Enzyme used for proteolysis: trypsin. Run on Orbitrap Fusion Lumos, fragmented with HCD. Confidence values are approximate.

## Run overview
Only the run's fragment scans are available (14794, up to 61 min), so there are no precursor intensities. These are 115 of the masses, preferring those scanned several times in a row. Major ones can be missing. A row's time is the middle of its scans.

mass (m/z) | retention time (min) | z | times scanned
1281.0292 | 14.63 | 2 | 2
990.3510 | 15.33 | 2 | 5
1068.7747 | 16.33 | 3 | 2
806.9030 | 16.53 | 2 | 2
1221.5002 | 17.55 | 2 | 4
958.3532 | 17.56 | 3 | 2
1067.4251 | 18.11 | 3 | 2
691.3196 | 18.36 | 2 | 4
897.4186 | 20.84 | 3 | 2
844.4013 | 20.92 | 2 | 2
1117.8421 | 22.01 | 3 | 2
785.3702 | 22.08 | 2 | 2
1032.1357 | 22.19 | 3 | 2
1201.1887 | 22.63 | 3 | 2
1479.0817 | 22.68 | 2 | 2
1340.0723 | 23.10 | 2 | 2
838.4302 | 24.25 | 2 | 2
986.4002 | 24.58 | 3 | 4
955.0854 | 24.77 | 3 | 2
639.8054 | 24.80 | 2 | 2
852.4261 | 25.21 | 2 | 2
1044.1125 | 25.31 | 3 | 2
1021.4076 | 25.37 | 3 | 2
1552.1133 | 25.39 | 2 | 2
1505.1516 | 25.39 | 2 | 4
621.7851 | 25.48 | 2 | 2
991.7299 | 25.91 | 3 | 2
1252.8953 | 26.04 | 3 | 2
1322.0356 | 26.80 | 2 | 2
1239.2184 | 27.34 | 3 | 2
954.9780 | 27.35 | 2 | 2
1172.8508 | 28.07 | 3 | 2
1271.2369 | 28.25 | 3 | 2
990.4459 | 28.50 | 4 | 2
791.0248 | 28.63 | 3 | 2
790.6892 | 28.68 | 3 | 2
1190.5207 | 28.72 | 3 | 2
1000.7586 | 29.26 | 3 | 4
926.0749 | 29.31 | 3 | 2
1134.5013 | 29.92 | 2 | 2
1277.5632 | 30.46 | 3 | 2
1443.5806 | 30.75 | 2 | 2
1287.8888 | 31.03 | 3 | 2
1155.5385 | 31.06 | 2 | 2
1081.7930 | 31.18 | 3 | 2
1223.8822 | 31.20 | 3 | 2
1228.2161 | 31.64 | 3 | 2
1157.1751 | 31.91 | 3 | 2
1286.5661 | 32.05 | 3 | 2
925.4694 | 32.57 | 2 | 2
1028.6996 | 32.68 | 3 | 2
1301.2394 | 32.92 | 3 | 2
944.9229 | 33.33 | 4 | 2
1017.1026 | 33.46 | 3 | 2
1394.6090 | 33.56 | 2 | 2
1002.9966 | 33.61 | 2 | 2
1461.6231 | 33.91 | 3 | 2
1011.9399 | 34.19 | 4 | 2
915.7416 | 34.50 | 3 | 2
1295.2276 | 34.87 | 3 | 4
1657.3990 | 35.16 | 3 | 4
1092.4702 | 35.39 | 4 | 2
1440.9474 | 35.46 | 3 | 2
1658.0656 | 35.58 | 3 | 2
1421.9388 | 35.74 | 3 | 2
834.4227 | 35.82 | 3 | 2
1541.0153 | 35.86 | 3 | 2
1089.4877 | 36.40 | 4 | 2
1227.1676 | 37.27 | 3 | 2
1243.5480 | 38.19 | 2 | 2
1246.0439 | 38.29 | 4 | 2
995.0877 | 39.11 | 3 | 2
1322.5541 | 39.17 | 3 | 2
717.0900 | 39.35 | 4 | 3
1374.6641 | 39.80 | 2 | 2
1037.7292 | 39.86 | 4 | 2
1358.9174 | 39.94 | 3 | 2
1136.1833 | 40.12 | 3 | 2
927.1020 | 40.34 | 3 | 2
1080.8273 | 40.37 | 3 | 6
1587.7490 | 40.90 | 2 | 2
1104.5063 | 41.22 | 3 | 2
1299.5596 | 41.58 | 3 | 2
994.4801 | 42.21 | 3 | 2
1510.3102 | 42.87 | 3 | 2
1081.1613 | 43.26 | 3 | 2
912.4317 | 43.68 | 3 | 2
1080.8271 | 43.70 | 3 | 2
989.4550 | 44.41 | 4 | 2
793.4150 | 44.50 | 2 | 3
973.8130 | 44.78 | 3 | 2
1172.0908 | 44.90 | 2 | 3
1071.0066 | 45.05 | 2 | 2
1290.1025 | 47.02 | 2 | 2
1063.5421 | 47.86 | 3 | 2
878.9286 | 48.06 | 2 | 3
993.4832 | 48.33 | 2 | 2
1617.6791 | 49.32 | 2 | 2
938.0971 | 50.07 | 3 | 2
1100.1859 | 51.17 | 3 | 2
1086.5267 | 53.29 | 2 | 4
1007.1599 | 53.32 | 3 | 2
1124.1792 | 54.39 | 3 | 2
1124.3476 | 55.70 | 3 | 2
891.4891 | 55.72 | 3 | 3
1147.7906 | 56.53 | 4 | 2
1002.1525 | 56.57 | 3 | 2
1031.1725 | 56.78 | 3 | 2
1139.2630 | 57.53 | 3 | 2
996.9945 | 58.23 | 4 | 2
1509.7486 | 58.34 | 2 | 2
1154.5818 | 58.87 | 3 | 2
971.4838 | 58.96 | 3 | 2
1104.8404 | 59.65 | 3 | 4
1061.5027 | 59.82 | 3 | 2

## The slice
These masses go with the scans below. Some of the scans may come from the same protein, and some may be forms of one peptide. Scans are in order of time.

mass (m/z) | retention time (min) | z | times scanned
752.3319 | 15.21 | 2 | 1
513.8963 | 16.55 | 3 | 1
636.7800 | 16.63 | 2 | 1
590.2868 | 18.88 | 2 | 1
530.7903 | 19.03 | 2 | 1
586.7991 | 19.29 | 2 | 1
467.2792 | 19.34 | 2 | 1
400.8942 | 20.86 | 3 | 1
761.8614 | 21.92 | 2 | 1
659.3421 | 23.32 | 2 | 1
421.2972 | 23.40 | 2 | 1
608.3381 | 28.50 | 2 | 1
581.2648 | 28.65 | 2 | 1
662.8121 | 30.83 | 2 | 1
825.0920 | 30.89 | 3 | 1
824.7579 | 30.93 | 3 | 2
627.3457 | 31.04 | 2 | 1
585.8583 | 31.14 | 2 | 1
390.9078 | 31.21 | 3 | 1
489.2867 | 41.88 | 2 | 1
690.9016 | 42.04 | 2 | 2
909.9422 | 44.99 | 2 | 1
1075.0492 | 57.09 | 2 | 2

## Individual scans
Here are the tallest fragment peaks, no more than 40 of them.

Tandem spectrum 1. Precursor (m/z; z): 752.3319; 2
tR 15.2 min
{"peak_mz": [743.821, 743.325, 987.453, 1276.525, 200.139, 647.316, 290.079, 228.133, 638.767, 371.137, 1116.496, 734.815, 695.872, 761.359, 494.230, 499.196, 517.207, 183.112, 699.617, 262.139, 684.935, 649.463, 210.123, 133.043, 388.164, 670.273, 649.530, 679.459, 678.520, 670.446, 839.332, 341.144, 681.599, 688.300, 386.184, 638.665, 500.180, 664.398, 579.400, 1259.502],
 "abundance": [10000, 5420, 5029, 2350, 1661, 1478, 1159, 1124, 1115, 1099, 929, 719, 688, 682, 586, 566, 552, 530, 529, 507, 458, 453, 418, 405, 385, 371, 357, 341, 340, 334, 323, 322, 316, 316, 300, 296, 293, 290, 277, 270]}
Peaks accounted for: [(262.14, "y(2)"), (647.32, "y(5)"), (761.36, "y(6)"), (987.45, "y(8)"), (494.23, "y(8)++"), (1116.50, "y(9)"), (1276.53, "y(10)"), (638.77, "y(10)++"), (688.30, "y(11)++"), (228.13, "b(2)"), (388.16, "b(3)"), (517.21, "b(4)"), (1259.50, "y(10)-NH3"), (210.12, "b(2)-H2O"), (371.14, "b(3)-NH3"), (499.20, "b(4)-H2O"), (500.18, "b(4)-NH3"), (839.33, "b(7)-H2O"), (670.27, "b(11)-H2O++"), (200.14, "a(2)"), (743.33, "p-H2O++"), (743.82, "p-NH3++"), (290.08, "int C[Carbamidomethyl]E"), (341.14, "int PEN"), (386.18, "int PC[Carbamidomethyl]K"), (133.04, "Imm-C(cam)")]
Call: QVC[Carbamidomethyl]EPENPC[Carbamidomethyl]KDK [0.99]

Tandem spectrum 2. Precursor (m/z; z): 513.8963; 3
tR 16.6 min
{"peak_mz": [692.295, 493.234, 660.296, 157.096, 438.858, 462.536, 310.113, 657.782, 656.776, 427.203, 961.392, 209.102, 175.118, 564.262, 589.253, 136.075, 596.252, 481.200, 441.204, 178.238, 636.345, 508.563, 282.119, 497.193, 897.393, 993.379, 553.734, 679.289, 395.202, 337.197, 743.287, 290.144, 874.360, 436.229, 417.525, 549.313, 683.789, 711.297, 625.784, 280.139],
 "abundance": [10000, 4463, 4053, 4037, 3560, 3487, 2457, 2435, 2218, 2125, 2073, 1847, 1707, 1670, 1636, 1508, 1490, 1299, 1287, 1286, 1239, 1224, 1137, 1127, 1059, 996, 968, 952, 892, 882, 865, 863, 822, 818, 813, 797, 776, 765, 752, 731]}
Peaks accounted for: none made
Call: unassigned

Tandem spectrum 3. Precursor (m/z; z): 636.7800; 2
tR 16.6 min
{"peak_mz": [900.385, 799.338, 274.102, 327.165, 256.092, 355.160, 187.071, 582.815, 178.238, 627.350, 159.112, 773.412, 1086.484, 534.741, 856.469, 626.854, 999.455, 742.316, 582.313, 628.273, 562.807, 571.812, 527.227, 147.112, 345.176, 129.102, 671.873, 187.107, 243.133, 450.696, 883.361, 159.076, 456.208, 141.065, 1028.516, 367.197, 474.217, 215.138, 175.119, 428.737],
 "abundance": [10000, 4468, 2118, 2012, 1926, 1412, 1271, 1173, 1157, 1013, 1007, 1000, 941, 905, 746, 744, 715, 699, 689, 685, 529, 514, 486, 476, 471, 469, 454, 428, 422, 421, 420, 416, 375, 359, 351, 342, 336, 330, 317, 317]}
Peaks accounted for: [(147.11, "y(1)"), (367.20, "y(3)"), (527.23, "y(4)"), (628.27, "y(5)"), (742.32, "y(6)"), (799.34, "y(7)"), (900.39, "y(8)"), (450.70, "y(8)++"), (999.46, "y(9)"), (1086.48, "y(10)"), (187.07, "b(2)"), (274.10, "b(3)"), (474.22, "b(5)"), (129.10, "y(1)-H2O"), (883.36, "y(8)-NH3"), (534.74, "y(10)-H2O++"), (256.09, "b(3)-H2O"), (355.16, "b(4)-H2O"), (456.21, "b(5)-H2O"), (159.08, "a(2)"), (159.11, "int SV-CO"), (187.11, "int SV"), (345.18, "int SVTG")]
Call: ADSVTGNTC[Carbamidomethyl]GYK [0.99]

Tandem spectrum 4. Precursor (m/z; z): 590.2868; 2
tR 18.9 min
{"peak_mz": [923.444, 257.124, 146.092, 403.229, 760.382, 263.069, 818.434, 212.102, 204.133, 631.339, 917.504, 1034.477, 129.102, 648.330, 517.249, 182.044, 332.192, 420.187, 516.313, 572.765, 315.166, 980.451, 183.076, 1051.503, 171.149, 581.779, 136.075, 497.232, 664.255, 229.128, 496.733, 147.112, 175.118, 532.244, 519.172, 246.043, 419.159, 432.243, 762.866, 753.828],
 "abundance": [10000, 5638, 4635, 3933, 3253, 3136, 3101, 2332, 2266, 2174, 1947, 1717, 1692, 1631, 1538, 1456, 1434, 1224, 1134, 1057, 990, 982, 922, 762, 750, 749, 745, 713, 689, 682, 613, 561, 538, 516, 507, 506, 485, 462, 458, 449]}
Peaks accounted for: [(147.11, "y(1)"), (204.13, "y(2)"), (648.33, "y(7)"), (818.43, "y(9)"), (917.50, "y(10)"), (263.07, "b(2)"), (419.16, "b(4)"), (532.24, "b(5)"), (129.10, "y(1)-H2O"), (581.78, "p-NH3++")]
Call: DM[Oxidation]VGIAQTGSGK [0.90]

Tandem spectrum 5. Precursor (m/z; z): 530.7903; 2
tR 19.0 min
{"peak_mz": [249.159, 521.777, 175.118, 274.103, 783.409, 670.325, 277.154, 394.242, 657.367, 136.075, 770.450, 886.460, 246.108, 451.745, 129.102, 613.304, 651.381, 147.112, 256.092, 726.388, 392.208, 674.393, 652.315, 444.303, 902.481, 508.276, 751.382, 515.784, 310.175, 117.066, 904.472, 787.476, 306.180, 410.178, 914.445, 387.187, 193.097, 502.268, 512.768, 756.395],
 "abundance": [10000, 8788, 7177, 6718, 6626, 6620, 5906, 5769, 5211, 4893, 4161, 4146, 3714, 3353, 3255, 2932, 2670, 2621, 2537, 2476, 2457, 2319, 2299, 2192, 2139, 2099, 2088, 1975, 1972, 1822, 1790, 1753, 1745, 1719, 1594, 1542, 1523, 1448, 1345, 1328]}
Peaks accounted for: [(175.12, "y(1)"), (444.30, "y(3)"), (886.46, "b(7)"), (521.78, "p-H2O++")]
Call: KTEEELRR [0.80]

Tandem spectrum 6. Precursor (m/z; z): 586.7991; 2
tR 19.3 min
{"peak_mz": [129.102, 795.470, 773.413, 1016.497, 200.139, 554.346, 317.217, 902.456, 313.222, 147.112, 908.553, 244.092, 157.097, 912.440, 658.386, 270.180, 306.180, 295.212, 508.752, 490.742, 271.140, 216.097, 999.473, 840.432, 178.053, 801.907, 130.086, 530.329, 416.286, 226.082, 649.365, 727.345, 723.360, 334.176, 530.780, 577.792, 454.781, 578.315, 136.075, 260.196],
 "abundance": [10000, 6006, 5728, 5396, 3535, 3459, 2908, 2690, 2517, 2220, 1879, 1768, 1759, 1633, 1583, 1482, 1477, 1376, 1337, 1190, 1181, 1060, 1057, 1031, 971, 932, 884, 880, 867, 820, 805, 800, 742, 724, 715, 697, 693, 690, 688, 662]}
Peaks accounted for: [(147.11, "y(1)"), (260.20, "y(2)"), (317.22, "y(3)"), (416.29, "y(4)"), (530.33, "y(5)"), (658.39, "y(6)"), (773.41, "y(7)"), (902.46, "y(8)"), (1016.50, "y(9)"), (508.75, "y(9)++"), (157.10, "b(2)"), (271.14, "b(3)"), (130.09, "y(1)-NH3"), (999.47, "y(9)-NH3"), (129.10, "a(2)"), (577.79, "p-H2O++"), (216.10, "int NE-CO"), (226.08, "int NE-H2O"), (244.09, "int NE"), (270.18, "int VGI")]
Call: GVNEDQNVGIK [0.99]

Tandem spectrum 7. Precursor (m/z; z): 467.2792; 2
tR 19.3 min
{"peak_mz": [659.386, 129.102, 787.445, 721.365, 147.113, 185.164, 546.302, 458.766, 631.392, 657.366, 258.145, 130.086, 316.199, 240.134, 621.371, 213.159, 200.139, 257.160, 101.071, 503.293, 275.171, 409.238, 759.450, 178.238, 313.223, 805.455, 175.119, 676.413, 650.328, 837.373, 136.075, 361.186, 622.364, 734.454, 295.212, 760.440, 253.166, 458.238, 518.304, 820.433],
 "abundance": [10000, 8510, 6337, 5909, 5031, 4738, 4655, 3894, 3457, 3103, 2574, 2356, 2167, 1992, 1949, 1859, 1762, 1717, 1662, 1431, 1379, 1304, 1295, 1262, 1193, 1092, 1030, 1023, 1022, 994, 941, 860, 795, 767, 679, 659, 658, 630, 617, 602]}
Peaks accounted for: [(147.11, "y(1)"), (275.17, "y(2)"), (546.30, "b(4)"), (659.39, "b(5)"), (787.45, "b(6)"), (129.10, "y(1)-H2O"), (130.09, "y(1)-NH3"), (257.16, "y(2)-H2O"), (258.15, "y(2)-NH3"), (253.17, "b(2)-NH3"), (518.30, "a(4)"), (631.39, "a(5)"), (759.45, "a(6)"), (458.77, "p-NH3++"), (101.07, "Imm-Q")]
Call: LREFIQK [0.90]

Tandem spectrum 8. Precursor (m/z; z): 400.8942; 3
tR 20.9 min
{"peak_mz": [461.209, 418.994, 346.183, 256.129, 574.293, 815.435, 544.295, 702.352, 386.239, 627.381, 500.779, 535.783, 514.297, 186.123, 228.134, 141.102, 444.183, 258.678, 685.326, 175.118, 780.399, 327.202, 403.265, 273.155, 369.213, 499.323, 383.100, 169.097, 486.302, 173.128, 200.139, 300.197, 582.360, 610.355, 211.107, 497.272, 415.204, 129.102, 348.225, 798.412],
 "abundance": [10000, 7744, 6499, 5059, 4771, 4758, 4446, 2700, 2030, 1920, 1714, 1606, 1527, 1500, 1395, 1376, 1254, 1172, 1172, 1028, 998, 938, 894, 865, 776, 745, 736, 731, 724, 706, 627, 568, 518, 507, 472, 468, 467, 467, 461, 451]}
Peaks accounted for: [(175.12, "y(1)"), (574.29, "y(5)"), (815.44, "y(7)"), (273.16, "b(2)"), (386.24, "b(3)"), (514.30, "b(4)"), (627.38, "b(5)"), (798.41, "y(7)-NH3"), (256.13, "b(2)-NH3"), (369.21, "b(3)-NH3"), (497.27, "b(4)-NH3"), (610.36, "b(5)-NH3"), (486.30, "a(4)")]
Call: SK[Carbamidomethyl]LQLQPSSR [0.70]

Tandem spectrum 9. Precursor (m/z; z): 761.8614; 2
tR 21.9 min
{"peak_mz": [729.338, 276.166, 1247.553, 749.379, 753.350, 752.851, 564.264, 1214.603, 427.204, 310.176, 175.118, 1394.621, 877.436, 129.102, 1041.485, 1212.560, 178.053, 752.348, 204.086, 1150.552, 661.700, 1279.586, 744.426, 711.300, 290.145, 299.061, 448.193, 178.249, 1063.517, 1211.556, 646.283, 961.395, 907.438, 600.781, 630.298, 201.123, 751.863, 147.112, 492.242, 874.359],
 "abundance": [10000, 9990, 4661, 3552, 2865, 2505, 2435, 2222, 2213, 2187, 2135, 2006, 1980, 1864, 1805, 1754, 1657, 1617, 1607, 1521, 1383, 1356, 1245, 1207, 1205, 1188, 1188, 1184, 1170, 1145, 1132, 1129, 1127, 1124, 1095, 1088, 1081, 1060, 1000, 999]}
Peaks accounted for: [(175.12, "y(1)"), (276.17, "y(2)"), (492.24, "y(4)"), (749.38, "y(7)"), (877.44, "y(8)"), (1063.52, "y(9)"), (1150.55, "y(10)"), (1279.59, "y(11)"), (1394.62, "y(12)"), (646.28, "b(5)"), (1247.55, "b(11)"), (752.85, "p-H2O++"), (753.35, "p-NH3++"), (201.12, "int TV")]
Call: KDESWQGTVTDTR [0.99]

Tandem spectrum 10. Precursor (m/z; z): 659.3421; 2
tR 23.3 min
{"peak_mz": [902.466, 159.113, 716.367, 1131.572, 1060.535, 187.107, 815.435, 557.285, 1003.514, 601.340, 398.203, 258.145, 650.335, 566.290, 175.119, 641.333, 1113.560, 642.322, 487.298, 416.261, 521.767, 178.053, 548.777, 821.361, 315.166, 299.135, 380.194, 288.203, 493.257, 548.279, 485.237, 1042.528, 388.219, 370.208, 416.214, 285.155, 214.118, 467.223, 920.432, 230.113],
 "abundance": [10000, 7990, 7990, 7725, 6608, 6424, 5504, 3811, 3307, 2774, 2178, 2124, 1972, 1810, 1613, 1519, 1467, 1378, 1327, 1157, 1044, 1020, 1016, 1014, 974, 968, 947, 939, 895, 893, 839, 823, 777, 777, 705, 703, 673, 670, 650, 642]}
Peaks accounted for: [(175.12, "y(1)"), (288.20, "y(2)"), (416.26, "y(3)"), (487.30, "y(4)"), (601.34, "y(5)"), (716.37, "y(6)"), (815.44, "y(7)"), (902.47, "y(8)"), (1003.51, "y(9)"), (1060.54, "y(10)"), (1131.57, "y(11)"), (566.29, "y(11)++"), (187.11, "b(2)"), (258.15, "b(3)"), (315.17, "b(4)"), (416.21, "b(5)"), (493.26, "y(9)-H2O++"), (1042.53, "y(10)-H2O"), (521.77, "y(10)-H2O++"), (1113.56, "y(11)-H2O"), (557.29, "y(11)-H2O++"), (398.20, "b(5)-H2O"), (485.24, "b(6)-H2O"), (159.11, "a(2)"), (388.22, "a(5)"), (650.34, "p-H2O++"), (230.11, "int AGT")]
Call: SVAGTSVDNAQLR [0.99]

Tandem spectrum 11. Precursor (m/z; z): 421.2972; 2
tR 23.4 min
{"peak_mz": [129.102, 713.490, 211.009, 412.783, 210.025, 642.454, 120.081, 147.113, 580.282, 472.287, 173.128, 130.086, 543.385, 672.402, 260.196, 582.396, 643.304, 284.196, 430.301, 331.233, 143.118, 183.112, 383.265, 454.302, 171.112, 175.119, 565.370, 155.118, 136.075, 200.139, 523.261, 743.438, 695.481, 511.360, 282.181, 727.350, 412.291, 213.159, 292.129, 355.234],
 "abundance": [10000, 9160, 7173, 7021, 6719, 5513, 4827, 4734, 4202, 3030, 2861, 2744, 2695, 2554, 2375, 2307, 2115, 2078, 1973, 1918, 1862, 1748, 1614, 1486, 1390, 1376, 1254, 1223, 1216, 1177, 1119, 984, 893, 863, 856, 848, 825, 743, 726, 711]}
Peaks accounted for: [(147.11, "y(1)"), (260.20, "y(2)"), (331.23, "y(3)"), (430.30, "y(4)"), (543.39, "y(5)"), (642.45, "y(6)"), (713.49, "y(7)"), (200.14, "b(2)"), (412.29, "b(4)"), (511.36, "b(5)"), (582.40, "b(6)"), (695.48, "b(7)"), (129.10, "y(1)-H2O"), (130.09, "y(1)-NH3"), (183.11, "b(2)-NH3"), (282.18, "b(3)-NH3"), (565.37, "b(6)-NH3"), (412.78, "p-NH3++"), (143.12, "int AV-CO"), (171.11, "int AV"), (213.16, "int VL"), (284.20, "int AVL"), (383.27, "int AVLV")]
Call: KAVLVALK [0.99]

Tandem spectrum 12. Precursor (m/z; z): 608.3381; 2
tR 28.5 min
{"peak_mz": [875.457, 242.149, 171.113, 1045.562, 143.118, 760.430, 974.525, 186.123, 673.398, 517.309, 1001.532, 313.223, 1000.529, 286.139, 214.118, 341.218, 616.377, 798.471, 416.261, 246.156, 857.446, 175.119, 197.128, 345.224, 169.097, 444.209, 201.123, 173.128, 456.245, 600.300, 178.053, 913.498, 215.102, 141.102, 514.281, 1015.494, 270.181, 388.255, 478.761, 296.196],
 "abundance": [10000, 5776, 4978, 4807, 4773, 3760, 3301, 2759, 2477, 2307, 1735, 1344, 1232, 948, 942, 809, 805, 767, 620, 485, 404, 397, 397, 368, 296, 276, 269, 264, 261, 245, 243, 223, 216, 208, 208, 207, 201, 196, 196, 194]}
Peaks accounted for: [(175.12, "y(1)"), (246.16, "y(2)"), (345.22, "y(3)"), (416.26, "y(4)"), (517.31, "y(5)"), (616.38, "y(6)"), (673.40, "y(7)"), (760.43, "y(8)"), (875.46, "y(9)"), (974.53, "y(10)"), (1045.56, "y(11)"), (171.11, "b(2)"), (242.15, "b(3)"), (341.22, "b(4)"), (456.25, "b(5)"), (600.30, "b(7)"), (857.45, "y(9)-H2O"), (478.76, "y(10)-H2O++"), (514.28, "y(11)-H2O++"), (143.12, "a(2)"), (313.22, "a(4)"), (173.13, "int VT-CO"), (201.12, "int VT"), (215.10, "int VD"), (270.18, "int VAV"), (286.14, "int AVD")]
Call: AVAVDSGVTAVAR [0.99]
Probable co-eluting peptide: NVSDPDVVAVAK (2+, m/z 607.32): b(2) 214.12, y(4) 388.26, y(8) 798.47, y(9) 913.50, y(10) 1000.53

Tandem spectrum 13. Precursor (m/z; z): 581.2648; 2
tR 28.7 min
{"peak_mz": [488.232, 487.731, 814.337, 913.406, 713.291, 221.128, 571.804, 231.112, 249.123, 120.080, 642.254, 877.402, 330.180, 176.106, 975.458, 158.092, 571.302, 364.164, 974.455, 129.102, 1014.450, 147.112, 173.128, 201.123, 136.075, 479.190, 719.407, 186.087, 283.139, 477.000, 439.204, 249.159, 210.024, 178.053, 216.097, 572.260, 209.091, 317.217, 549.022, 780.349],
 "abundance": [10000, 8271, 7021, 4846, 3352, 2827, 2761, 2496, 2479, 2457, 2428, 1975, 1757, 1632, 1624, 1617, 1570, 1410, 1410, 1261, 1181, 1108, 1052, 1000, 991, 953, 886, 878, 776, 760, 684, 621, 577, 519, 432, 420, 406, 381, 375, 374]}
Peaks accounted for: [(147.11, "y(1)"), (364.16, "y(3)"), (479.19, "y(4)"), (642.25, "y(5)"), (713.29, "y(6)"), (814.34, "y(7)"), (913.41, "y(8)"), (1014.45, "y(9)"), (249.12, "b(2)"), (129.10, "y(1)-H2O"), (231.11, "b(2)-H2O"), (330.18, "b(3)-H2O"), (780.35, "b(7)-H2O"), (221.13, "a(2)"), (572.26, "p-H2O++"), (173.13, "int TV-CO"), (201.12, "int TV"), (120.08, "Imm-F"), (136.08, "Imm-Y")]
Call: FTVTAYDC[Carbamidomethyl]GK [0.99]

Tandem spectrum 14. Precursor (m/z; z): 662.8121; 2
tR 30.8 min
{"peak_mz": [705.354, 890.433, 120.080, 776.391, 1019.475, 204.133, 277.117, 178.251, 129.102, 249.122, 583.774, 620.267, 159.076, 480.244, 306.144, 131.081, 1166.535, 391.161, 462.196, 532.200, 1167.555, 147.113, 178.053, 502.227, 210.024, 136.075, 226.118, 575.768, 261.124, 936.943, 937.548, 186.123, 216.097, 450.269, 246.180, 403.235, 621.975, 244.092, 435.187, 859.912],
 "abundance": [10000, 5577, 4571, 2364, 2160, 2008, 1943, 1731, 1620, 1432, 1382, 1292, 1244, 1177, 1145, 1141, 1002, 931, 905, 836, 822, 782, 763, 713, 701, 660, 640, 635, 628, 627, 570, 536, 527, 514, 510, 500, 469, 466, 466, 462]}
Peaks accounted for: [(147.11, "y(1)"), (204.13, "y(2)"), (480.24, "y(4)"), (705.35, "y(6)"), (776.39, "y(7)"), (890.43, "y(8)"), (1019.48, "y(9)"), (1166.54, "y(10)"), (583.77, "y(10)++"), (159.08, "b(2)"), (306.14, "b(3)"), (435.19, "b(4)"), (620.27, "b(6)"), (129.10, "y(1)-H2O"), (186.12, "y(2)-H2O"), (532.20, "b(5)-NH3"), (131.08, "a(2)"), (216.10, "int EN-CO"), (226.12, "int PQ"), (244.09, "int EN"), (249.12, "int FE-CO"), (277.12, "int FE"), (391.16, "int FEN"), (462.20, "int AFEN"), (502.23, "int PQFE"), (120.08, "Imm-F")]
Call: SAFENAPQFEGK [0.99]

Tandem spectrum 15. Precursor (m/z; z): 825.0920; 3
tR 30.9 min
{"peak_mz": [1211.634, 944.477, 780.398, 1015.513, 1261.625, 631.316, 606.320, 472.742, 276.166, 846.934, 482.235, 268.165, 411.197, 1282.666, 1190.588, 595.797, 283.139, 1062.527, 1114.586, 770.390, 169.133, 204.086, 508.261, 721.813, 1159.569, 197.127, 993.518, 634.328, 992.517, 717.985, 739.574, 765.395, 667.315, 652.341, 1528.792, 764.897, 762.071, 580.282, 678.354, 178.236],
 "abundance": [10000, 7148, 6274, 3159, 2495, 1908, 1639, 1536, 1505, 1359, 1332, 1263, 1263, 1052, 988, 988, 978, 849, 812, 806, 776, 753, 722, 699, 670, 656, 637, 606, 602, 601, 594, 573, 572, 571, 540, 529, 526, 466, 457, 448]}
Peaks accounted for: [(276.17, "y(2)"), (944.48, "y(9)"), (472.74, "y(9)++"), (1015.51, "y(10)"), (508.26, "y(10)++"), (1114.59, "y(11)"), (1211.63, "y(12)"), (606.32, "y(12)++"), (1282.67, "y(13)"), (846.93, "y(17)++"), (652.34, "b(6)"), (780.40, "b(7)"), (1062.53, "b(10)"), (1190.59, "b(11)"), (595.80, "b(11)++"), (1261.63, "b(12)"), (631.32, "b(12)++"), (1528.79, "b(15)"), (764.90, "b(15)++"), (634.33, "b(6)-H2O"), (169.13, "int PV-CO"), (197.13, "int PV"), (268.17, "int APV"), (283.14, "int QPG"), (411.20, "int QPGQ"), (482.24, "int PGQQA"), (765.40, "b(15)++ isotope")]
Call: ISHNSLQPGQQAPVAPSAINADTR isolated at M+1 [0.90]

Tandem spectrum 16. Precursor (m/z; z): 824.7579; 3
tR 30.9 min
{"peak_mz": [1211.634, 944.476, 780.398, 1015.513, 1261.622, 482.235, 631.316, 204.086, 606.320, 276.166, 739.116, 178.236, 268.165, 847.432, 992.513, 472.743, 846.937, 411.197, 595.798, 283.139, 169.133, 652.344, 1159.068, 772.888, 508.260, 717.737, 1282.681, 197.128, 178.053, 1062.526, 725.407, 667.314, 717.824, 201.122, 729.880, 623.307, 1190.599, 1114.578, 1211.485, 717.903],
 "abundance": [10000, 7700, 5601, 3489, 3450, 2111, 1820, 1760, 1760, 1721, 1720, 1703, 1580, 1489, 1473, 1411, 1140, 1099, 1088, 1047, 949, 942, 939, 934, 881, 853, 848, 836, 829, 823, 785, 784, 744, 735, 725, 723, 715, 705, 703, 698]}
Peaks accounted for: [(276.17, "y(2)"), (847.43, "y(8)"), (944.48, "y(9)"), (472.74, "y(9)++"), (1015.51, "y(10)"), (508.26, "y(10)++"), (1114.58, "y(11)"), (1211.63, "y(12)"), (606.32, "y(12)++"), (1282.68, "y(13)"), (846.94, "y(17)++"), (201.12, "b(2)"), (652.34, "b(6)"), (780.40, "b(7)"), (1062.53, "b(10)"), (1190.60, "b(11)"), (595.80, "b(11)++"), (1261.62, "b(12)"), (631.32, "b(12)++"), (169.13, "int PV-CO"), (197.13, "int PV"), (268.17, "int APV"), (283.14, "int QPG"), (411.20, "int QPGQ"), (482.24, "int PGQQA")]
Call: ISHNSLQPGQQAPVAPSAINADTR [0.90]

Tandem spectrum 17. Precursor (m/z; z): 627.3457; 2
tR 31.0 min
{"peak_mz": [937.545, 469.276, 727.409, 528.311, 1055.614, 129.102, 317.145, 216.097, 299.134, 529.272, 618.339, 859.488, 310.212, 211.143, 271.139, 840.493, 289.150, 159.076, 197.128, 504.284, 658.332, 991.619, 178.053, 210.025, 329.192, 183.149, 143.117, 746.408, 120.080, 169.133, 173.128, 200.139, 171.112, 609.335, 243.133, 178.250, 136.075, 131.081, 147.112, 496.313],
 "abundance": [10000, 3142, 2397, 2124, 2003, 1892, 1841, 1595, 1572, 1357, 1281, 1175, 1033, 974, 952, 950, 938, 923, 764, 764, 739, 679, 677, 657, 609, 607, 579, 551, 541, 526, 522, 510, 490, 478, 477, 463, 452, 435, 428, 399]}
Peaks accounted for: [(329.19, "y(3)"), (529.27, "y(5)"), (727.41, "y(7)"), (840.49, "y(8)"), (937.55, "y(9)"), (469.28, "y(9)++"), (159.08, "b(2)"), (216.10, "b(3)"), (317.15, "b(4)"), (299.13, "b(4)-H2O"), (131.08, "a(2)"), (289.15, "a(4)"), (618.34, "p-H2O++"), (143.12, "int VA-CO"), (171.11, "int VA"), (183.15, "int PL-CO"), (211.14, "int PL"), (310.21, "int PLV")]
Call: TGGTPLVVAEGPR [0.99]

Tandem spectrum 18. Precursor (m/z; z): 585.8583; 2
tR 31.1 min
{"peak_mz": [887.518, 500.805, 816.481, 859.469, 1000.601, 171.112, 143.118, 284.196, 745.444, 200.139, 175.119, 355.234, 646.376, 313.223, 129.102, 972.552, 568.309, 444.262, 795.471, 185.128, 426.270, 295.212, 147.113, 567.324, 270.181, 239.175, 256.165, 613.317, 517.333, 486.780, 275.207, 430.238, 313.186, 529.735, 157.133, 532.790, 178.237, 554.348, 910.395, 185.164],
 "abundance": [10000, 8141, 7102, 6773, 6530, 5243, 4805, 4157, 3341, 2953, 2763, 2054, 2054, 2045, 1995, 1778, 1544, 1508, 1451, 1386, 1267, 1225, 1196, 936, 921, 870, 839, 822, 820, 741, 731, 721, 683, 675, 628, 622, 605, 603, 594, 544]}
Peaks accounted for: [(147.11, "y(1)"), (275.21, "y(2)"), (517.33, "y(4)"), (646.38, "y(5)"), (745.44, "y(6)"), (816.48, "y(7)"), (887.52, "y(8)"), (444.26, "y(8)++"), (1000.60, "y(9)"), (500.81, "y(9)++"), (171.11, "b(2)"), (284.20, "b(3)"), (355.23, "b(4)"), (426.27, "b(5)"), (129.10, "y(1)-H2O"), (143.12, "a(2)"), (157.13, "int IA-CO"), (185.13, "int IA"), (256.17, "int IAA")]
Call: AVIAAVEELKK [0.99]

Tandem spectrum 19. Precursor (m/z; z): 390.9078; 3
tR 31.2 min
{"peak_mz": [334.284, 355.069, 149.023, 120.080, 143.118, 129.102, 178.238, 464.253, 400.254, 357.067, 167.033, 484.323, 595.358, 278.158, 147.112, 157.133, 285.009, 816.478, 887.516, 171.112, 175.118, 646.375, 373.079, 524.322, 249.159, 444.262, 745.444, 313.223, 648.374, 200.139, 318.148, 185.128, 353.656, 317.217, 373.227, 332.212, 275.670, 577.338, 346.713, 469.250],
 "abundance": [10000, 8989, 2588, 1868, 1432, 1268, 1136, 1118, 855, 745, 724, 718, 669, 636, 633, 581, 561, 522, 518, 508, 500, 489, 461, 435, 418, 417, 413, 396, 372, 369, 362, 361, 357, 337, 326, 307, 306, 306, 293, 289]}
Same neutral mass as scan 18, in a different charge state and at about the same time. The peaks in common include that scan's b(2), y(1), y(5), y(6), y(7), y(8) and y(8)++.
Peaks accounted for: [(147.11, "y(1)"), (646.38, "y(5)"), (745.44, "y(6)"), (373.23, "y(6)++"), (816.48, "y(7)"), (887.52, "y(8)"), (444.26, "y(8)++"), (171.11, "b(2)"), (129.10, "y(1)-H2O"), (143.12, "a(2)")]
Call: AVIAAVEELKK [0.90]

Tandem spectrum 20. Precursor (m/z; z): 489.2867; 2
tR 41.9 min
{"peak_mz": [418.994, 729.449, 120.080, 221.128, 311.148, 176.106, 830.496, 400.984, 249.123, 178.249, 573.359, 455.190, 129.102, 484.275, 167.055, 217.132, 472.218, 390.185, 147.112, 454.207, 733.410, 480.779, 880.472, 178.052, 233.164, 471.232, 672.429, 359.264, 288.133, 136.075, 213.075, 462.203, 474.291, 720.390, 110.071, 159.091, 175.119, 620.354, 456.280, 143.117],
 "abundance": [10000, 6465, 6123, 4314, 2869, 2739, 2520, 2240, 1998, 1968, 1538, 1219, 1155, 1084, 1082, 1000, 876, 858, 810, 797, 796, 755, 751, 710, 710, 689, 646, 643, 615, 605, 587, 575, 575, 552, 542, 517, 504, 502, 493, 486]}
Peaks accounted for: [(147.11, "y(1)"), (359.26, "y(3)"), (474.29, "y(4)"), (573.36, "y(5)"), (672.43, "y(6)"), (729.45, "y(7)"), (830.50, "y(8)"), (249.12, "b(2)"), (129.10, "y(1)-H2O"), (456.28, "y(4)-H2O"), (288.13, "b(3)-H2O"), (221.13, "a(2)"), (120.08, "Imm-F")]
Call: FTGVVDLVK [0.99]

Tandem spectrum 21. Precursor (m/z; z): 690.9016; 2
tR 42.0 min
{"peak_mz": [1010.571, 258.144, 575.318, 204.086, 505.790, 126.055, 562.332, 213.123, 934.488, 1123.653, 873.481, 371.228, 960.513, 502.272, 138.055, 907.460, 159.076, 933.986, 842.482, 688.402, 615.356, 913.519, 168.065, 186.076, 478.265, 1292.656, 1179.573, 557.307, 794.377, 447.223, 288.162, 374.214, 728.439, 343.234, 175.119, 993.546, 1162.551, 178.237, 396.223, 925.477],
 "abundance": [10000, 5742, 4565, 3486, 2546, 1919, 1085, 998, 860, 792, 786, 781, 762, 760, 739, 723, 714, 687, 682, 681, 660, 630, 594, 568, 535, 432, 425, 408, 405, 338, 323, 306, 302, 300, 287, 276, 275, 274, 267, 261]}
Peaks accounted for: [(175.12, "y(1)"), (374.21, "y(3)"), (502.27, "y(4)"), (615.36, "y(5)"), (728.44, "y(6)"), (842.48, "y(7)"), (913.52, "y(8)"), (1010.57, "y(9)"), (505.79, "y(9)++"), (1123.65, "y(10)"), (562.33, "y(10)++"), (159.08, "b(2)"), (258.14, "b(3)"), (371.23, "b(4)"), (993.55, "y(9)-NH3"), (343.23, "a(4)"), (396.22, "int LPAN")]
Call: SAVLPANLIQAQR [0.99]

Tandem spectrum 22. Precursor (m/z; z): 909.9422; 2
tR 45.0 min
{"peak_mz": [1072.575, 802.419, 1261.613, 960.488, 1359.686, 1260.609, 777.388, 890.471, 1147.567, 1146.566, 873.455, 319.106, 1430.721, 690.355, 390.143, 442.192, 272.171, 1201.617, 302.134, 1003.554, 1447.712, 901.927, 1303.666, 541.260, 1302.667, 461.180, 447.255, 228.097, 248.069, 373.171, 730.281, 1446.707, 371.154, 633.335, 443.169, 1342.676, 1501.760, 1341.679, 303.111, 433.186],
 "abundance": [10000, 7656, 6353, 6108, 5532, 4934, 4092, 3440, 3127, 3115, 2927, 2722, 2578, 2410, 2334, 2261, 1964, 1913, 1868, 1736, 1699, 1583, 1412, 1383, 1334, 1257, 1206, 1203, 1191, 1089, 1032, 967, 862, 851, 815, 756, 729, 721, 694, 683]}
Peaks accounted for: [(272.17, "y(2)"), (802.42, "y(7)"), (873.46, "y(8)"), (960.49, "y(9)"), (1146.57, "y(10)"), (1260.61, "y(11)"), (1359.69, "y(12)"), (1446.71, "y(13)"), (302.13, "b(3)"), (373.17, "b(4)"), (442.19, "b(5)-H2O"), (541.26, "b(6)-H2O"), (1147.57, "y(10) isotope"), (1261.61, "y(11) isotope"), (1447.71, "y(13) isotope")]
Call: SDVASVNWSAPSQAFPR [0.99]

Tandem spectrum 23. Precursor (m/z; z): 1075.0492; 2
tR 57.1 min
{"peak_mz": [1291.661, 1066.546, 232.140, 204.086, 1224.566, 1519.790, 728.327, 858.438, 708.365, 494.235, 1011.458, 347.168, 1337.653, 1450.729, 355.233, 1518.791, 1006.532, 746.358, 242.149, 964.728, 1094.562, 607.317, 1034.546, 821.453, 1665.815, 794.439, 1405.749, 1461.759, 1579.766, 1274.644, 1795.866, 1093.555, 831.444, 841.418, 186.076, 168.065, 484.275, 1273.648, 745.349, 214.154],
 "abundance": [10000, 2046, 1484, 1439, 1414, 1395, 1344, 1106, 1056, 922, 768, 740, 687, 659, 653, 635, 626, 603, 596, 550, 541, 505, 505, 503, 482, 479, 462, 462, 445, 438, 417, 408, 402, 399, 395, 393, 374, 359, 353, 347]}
Peaks accounted for: [(232.14, "y(2)"), (347.17, "y(3)"), (494.24, "y(4)"), (607.32, "y(5)"), (708.37, "y(6)"), (821.45, "y(7)"), (1006.53, "y(9)"), (1093.56, "y(10)"), (1291.66, "y(12)"), (1461.76, "y(14)"), (1518.79, "y(15)"), (1665.82, "y(16)"), (242.15, "b(2)"), (355.23, "b(3)"), (484.28, "b(4)"), (745.35, "b(7)"), (858.44, "b(8)"), (1273.65, "y(12)-H2O"), (1274.64, "y(12)-NH3"), (728.33, "b(7)-NH3"), (794.44, "b(8)-CH4SO"), (841.42, "b(8)-NH3"), (214.15, "a(2)"), (1066.55, "p-NH3++"), (1094.56, "y(10) isotope")]
Call: QLLEM[Oxidation]GGIPTSGQITLFDGR [0.99]

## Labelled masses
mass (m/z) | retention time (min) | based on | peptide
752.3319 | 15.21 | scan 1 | QVC[Carbamidomethyl]EPENPC[Carbamidomethyl]KDK
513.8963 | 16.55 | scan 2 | unlabelled
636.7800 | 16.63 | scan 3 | ADSVTGNTC[Carbamidomethyl]GYK
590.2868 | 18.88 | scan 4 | DM[Oxidation]VGIAQTGSGK
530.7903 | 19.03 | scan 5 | KTEEELRR (uncertain)
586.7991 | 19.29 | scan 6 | GVNEDQNVGIK
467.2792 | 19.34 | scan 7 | LREFIQK
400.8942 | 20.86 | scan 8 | SK[Carbamidomethyl]LQLQPSSR (uncertain)
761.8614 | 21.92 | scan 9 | KDESWQGTVTDTR
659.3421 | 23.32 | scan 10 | SVAGTSVDNAQLR
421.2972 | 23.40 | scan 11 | KAVLVALK
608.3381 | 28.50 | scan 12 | AVAVDSGVTAVAR
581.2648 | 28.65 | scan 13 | FTVTAYDC[Carbamidomethyl]GK
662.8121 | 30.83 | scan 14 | SAFENAPQFEGK
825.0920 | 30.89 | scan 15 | ISHNSLQPGQQAPVAPSAINADTR isolated at M+1
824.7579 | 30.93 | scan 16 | ISHNSLQPGQQAPVAPSAINADTR
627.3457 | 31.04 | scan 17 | TGGTPLVVAEGPR
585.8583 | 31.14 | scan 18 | AVIAAVEELKK
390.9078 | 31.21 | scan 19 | AVIAAVEELKK
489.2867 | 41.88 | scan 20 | FTGVVDLVK
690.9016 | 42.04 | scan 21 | SAVLPANLIQAQR
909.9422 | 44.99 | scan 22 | SDVASVNWSAPSQAFPR
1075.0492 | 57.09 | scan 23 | QLLEM[Oxidation]GGIPTSGQITLFDGR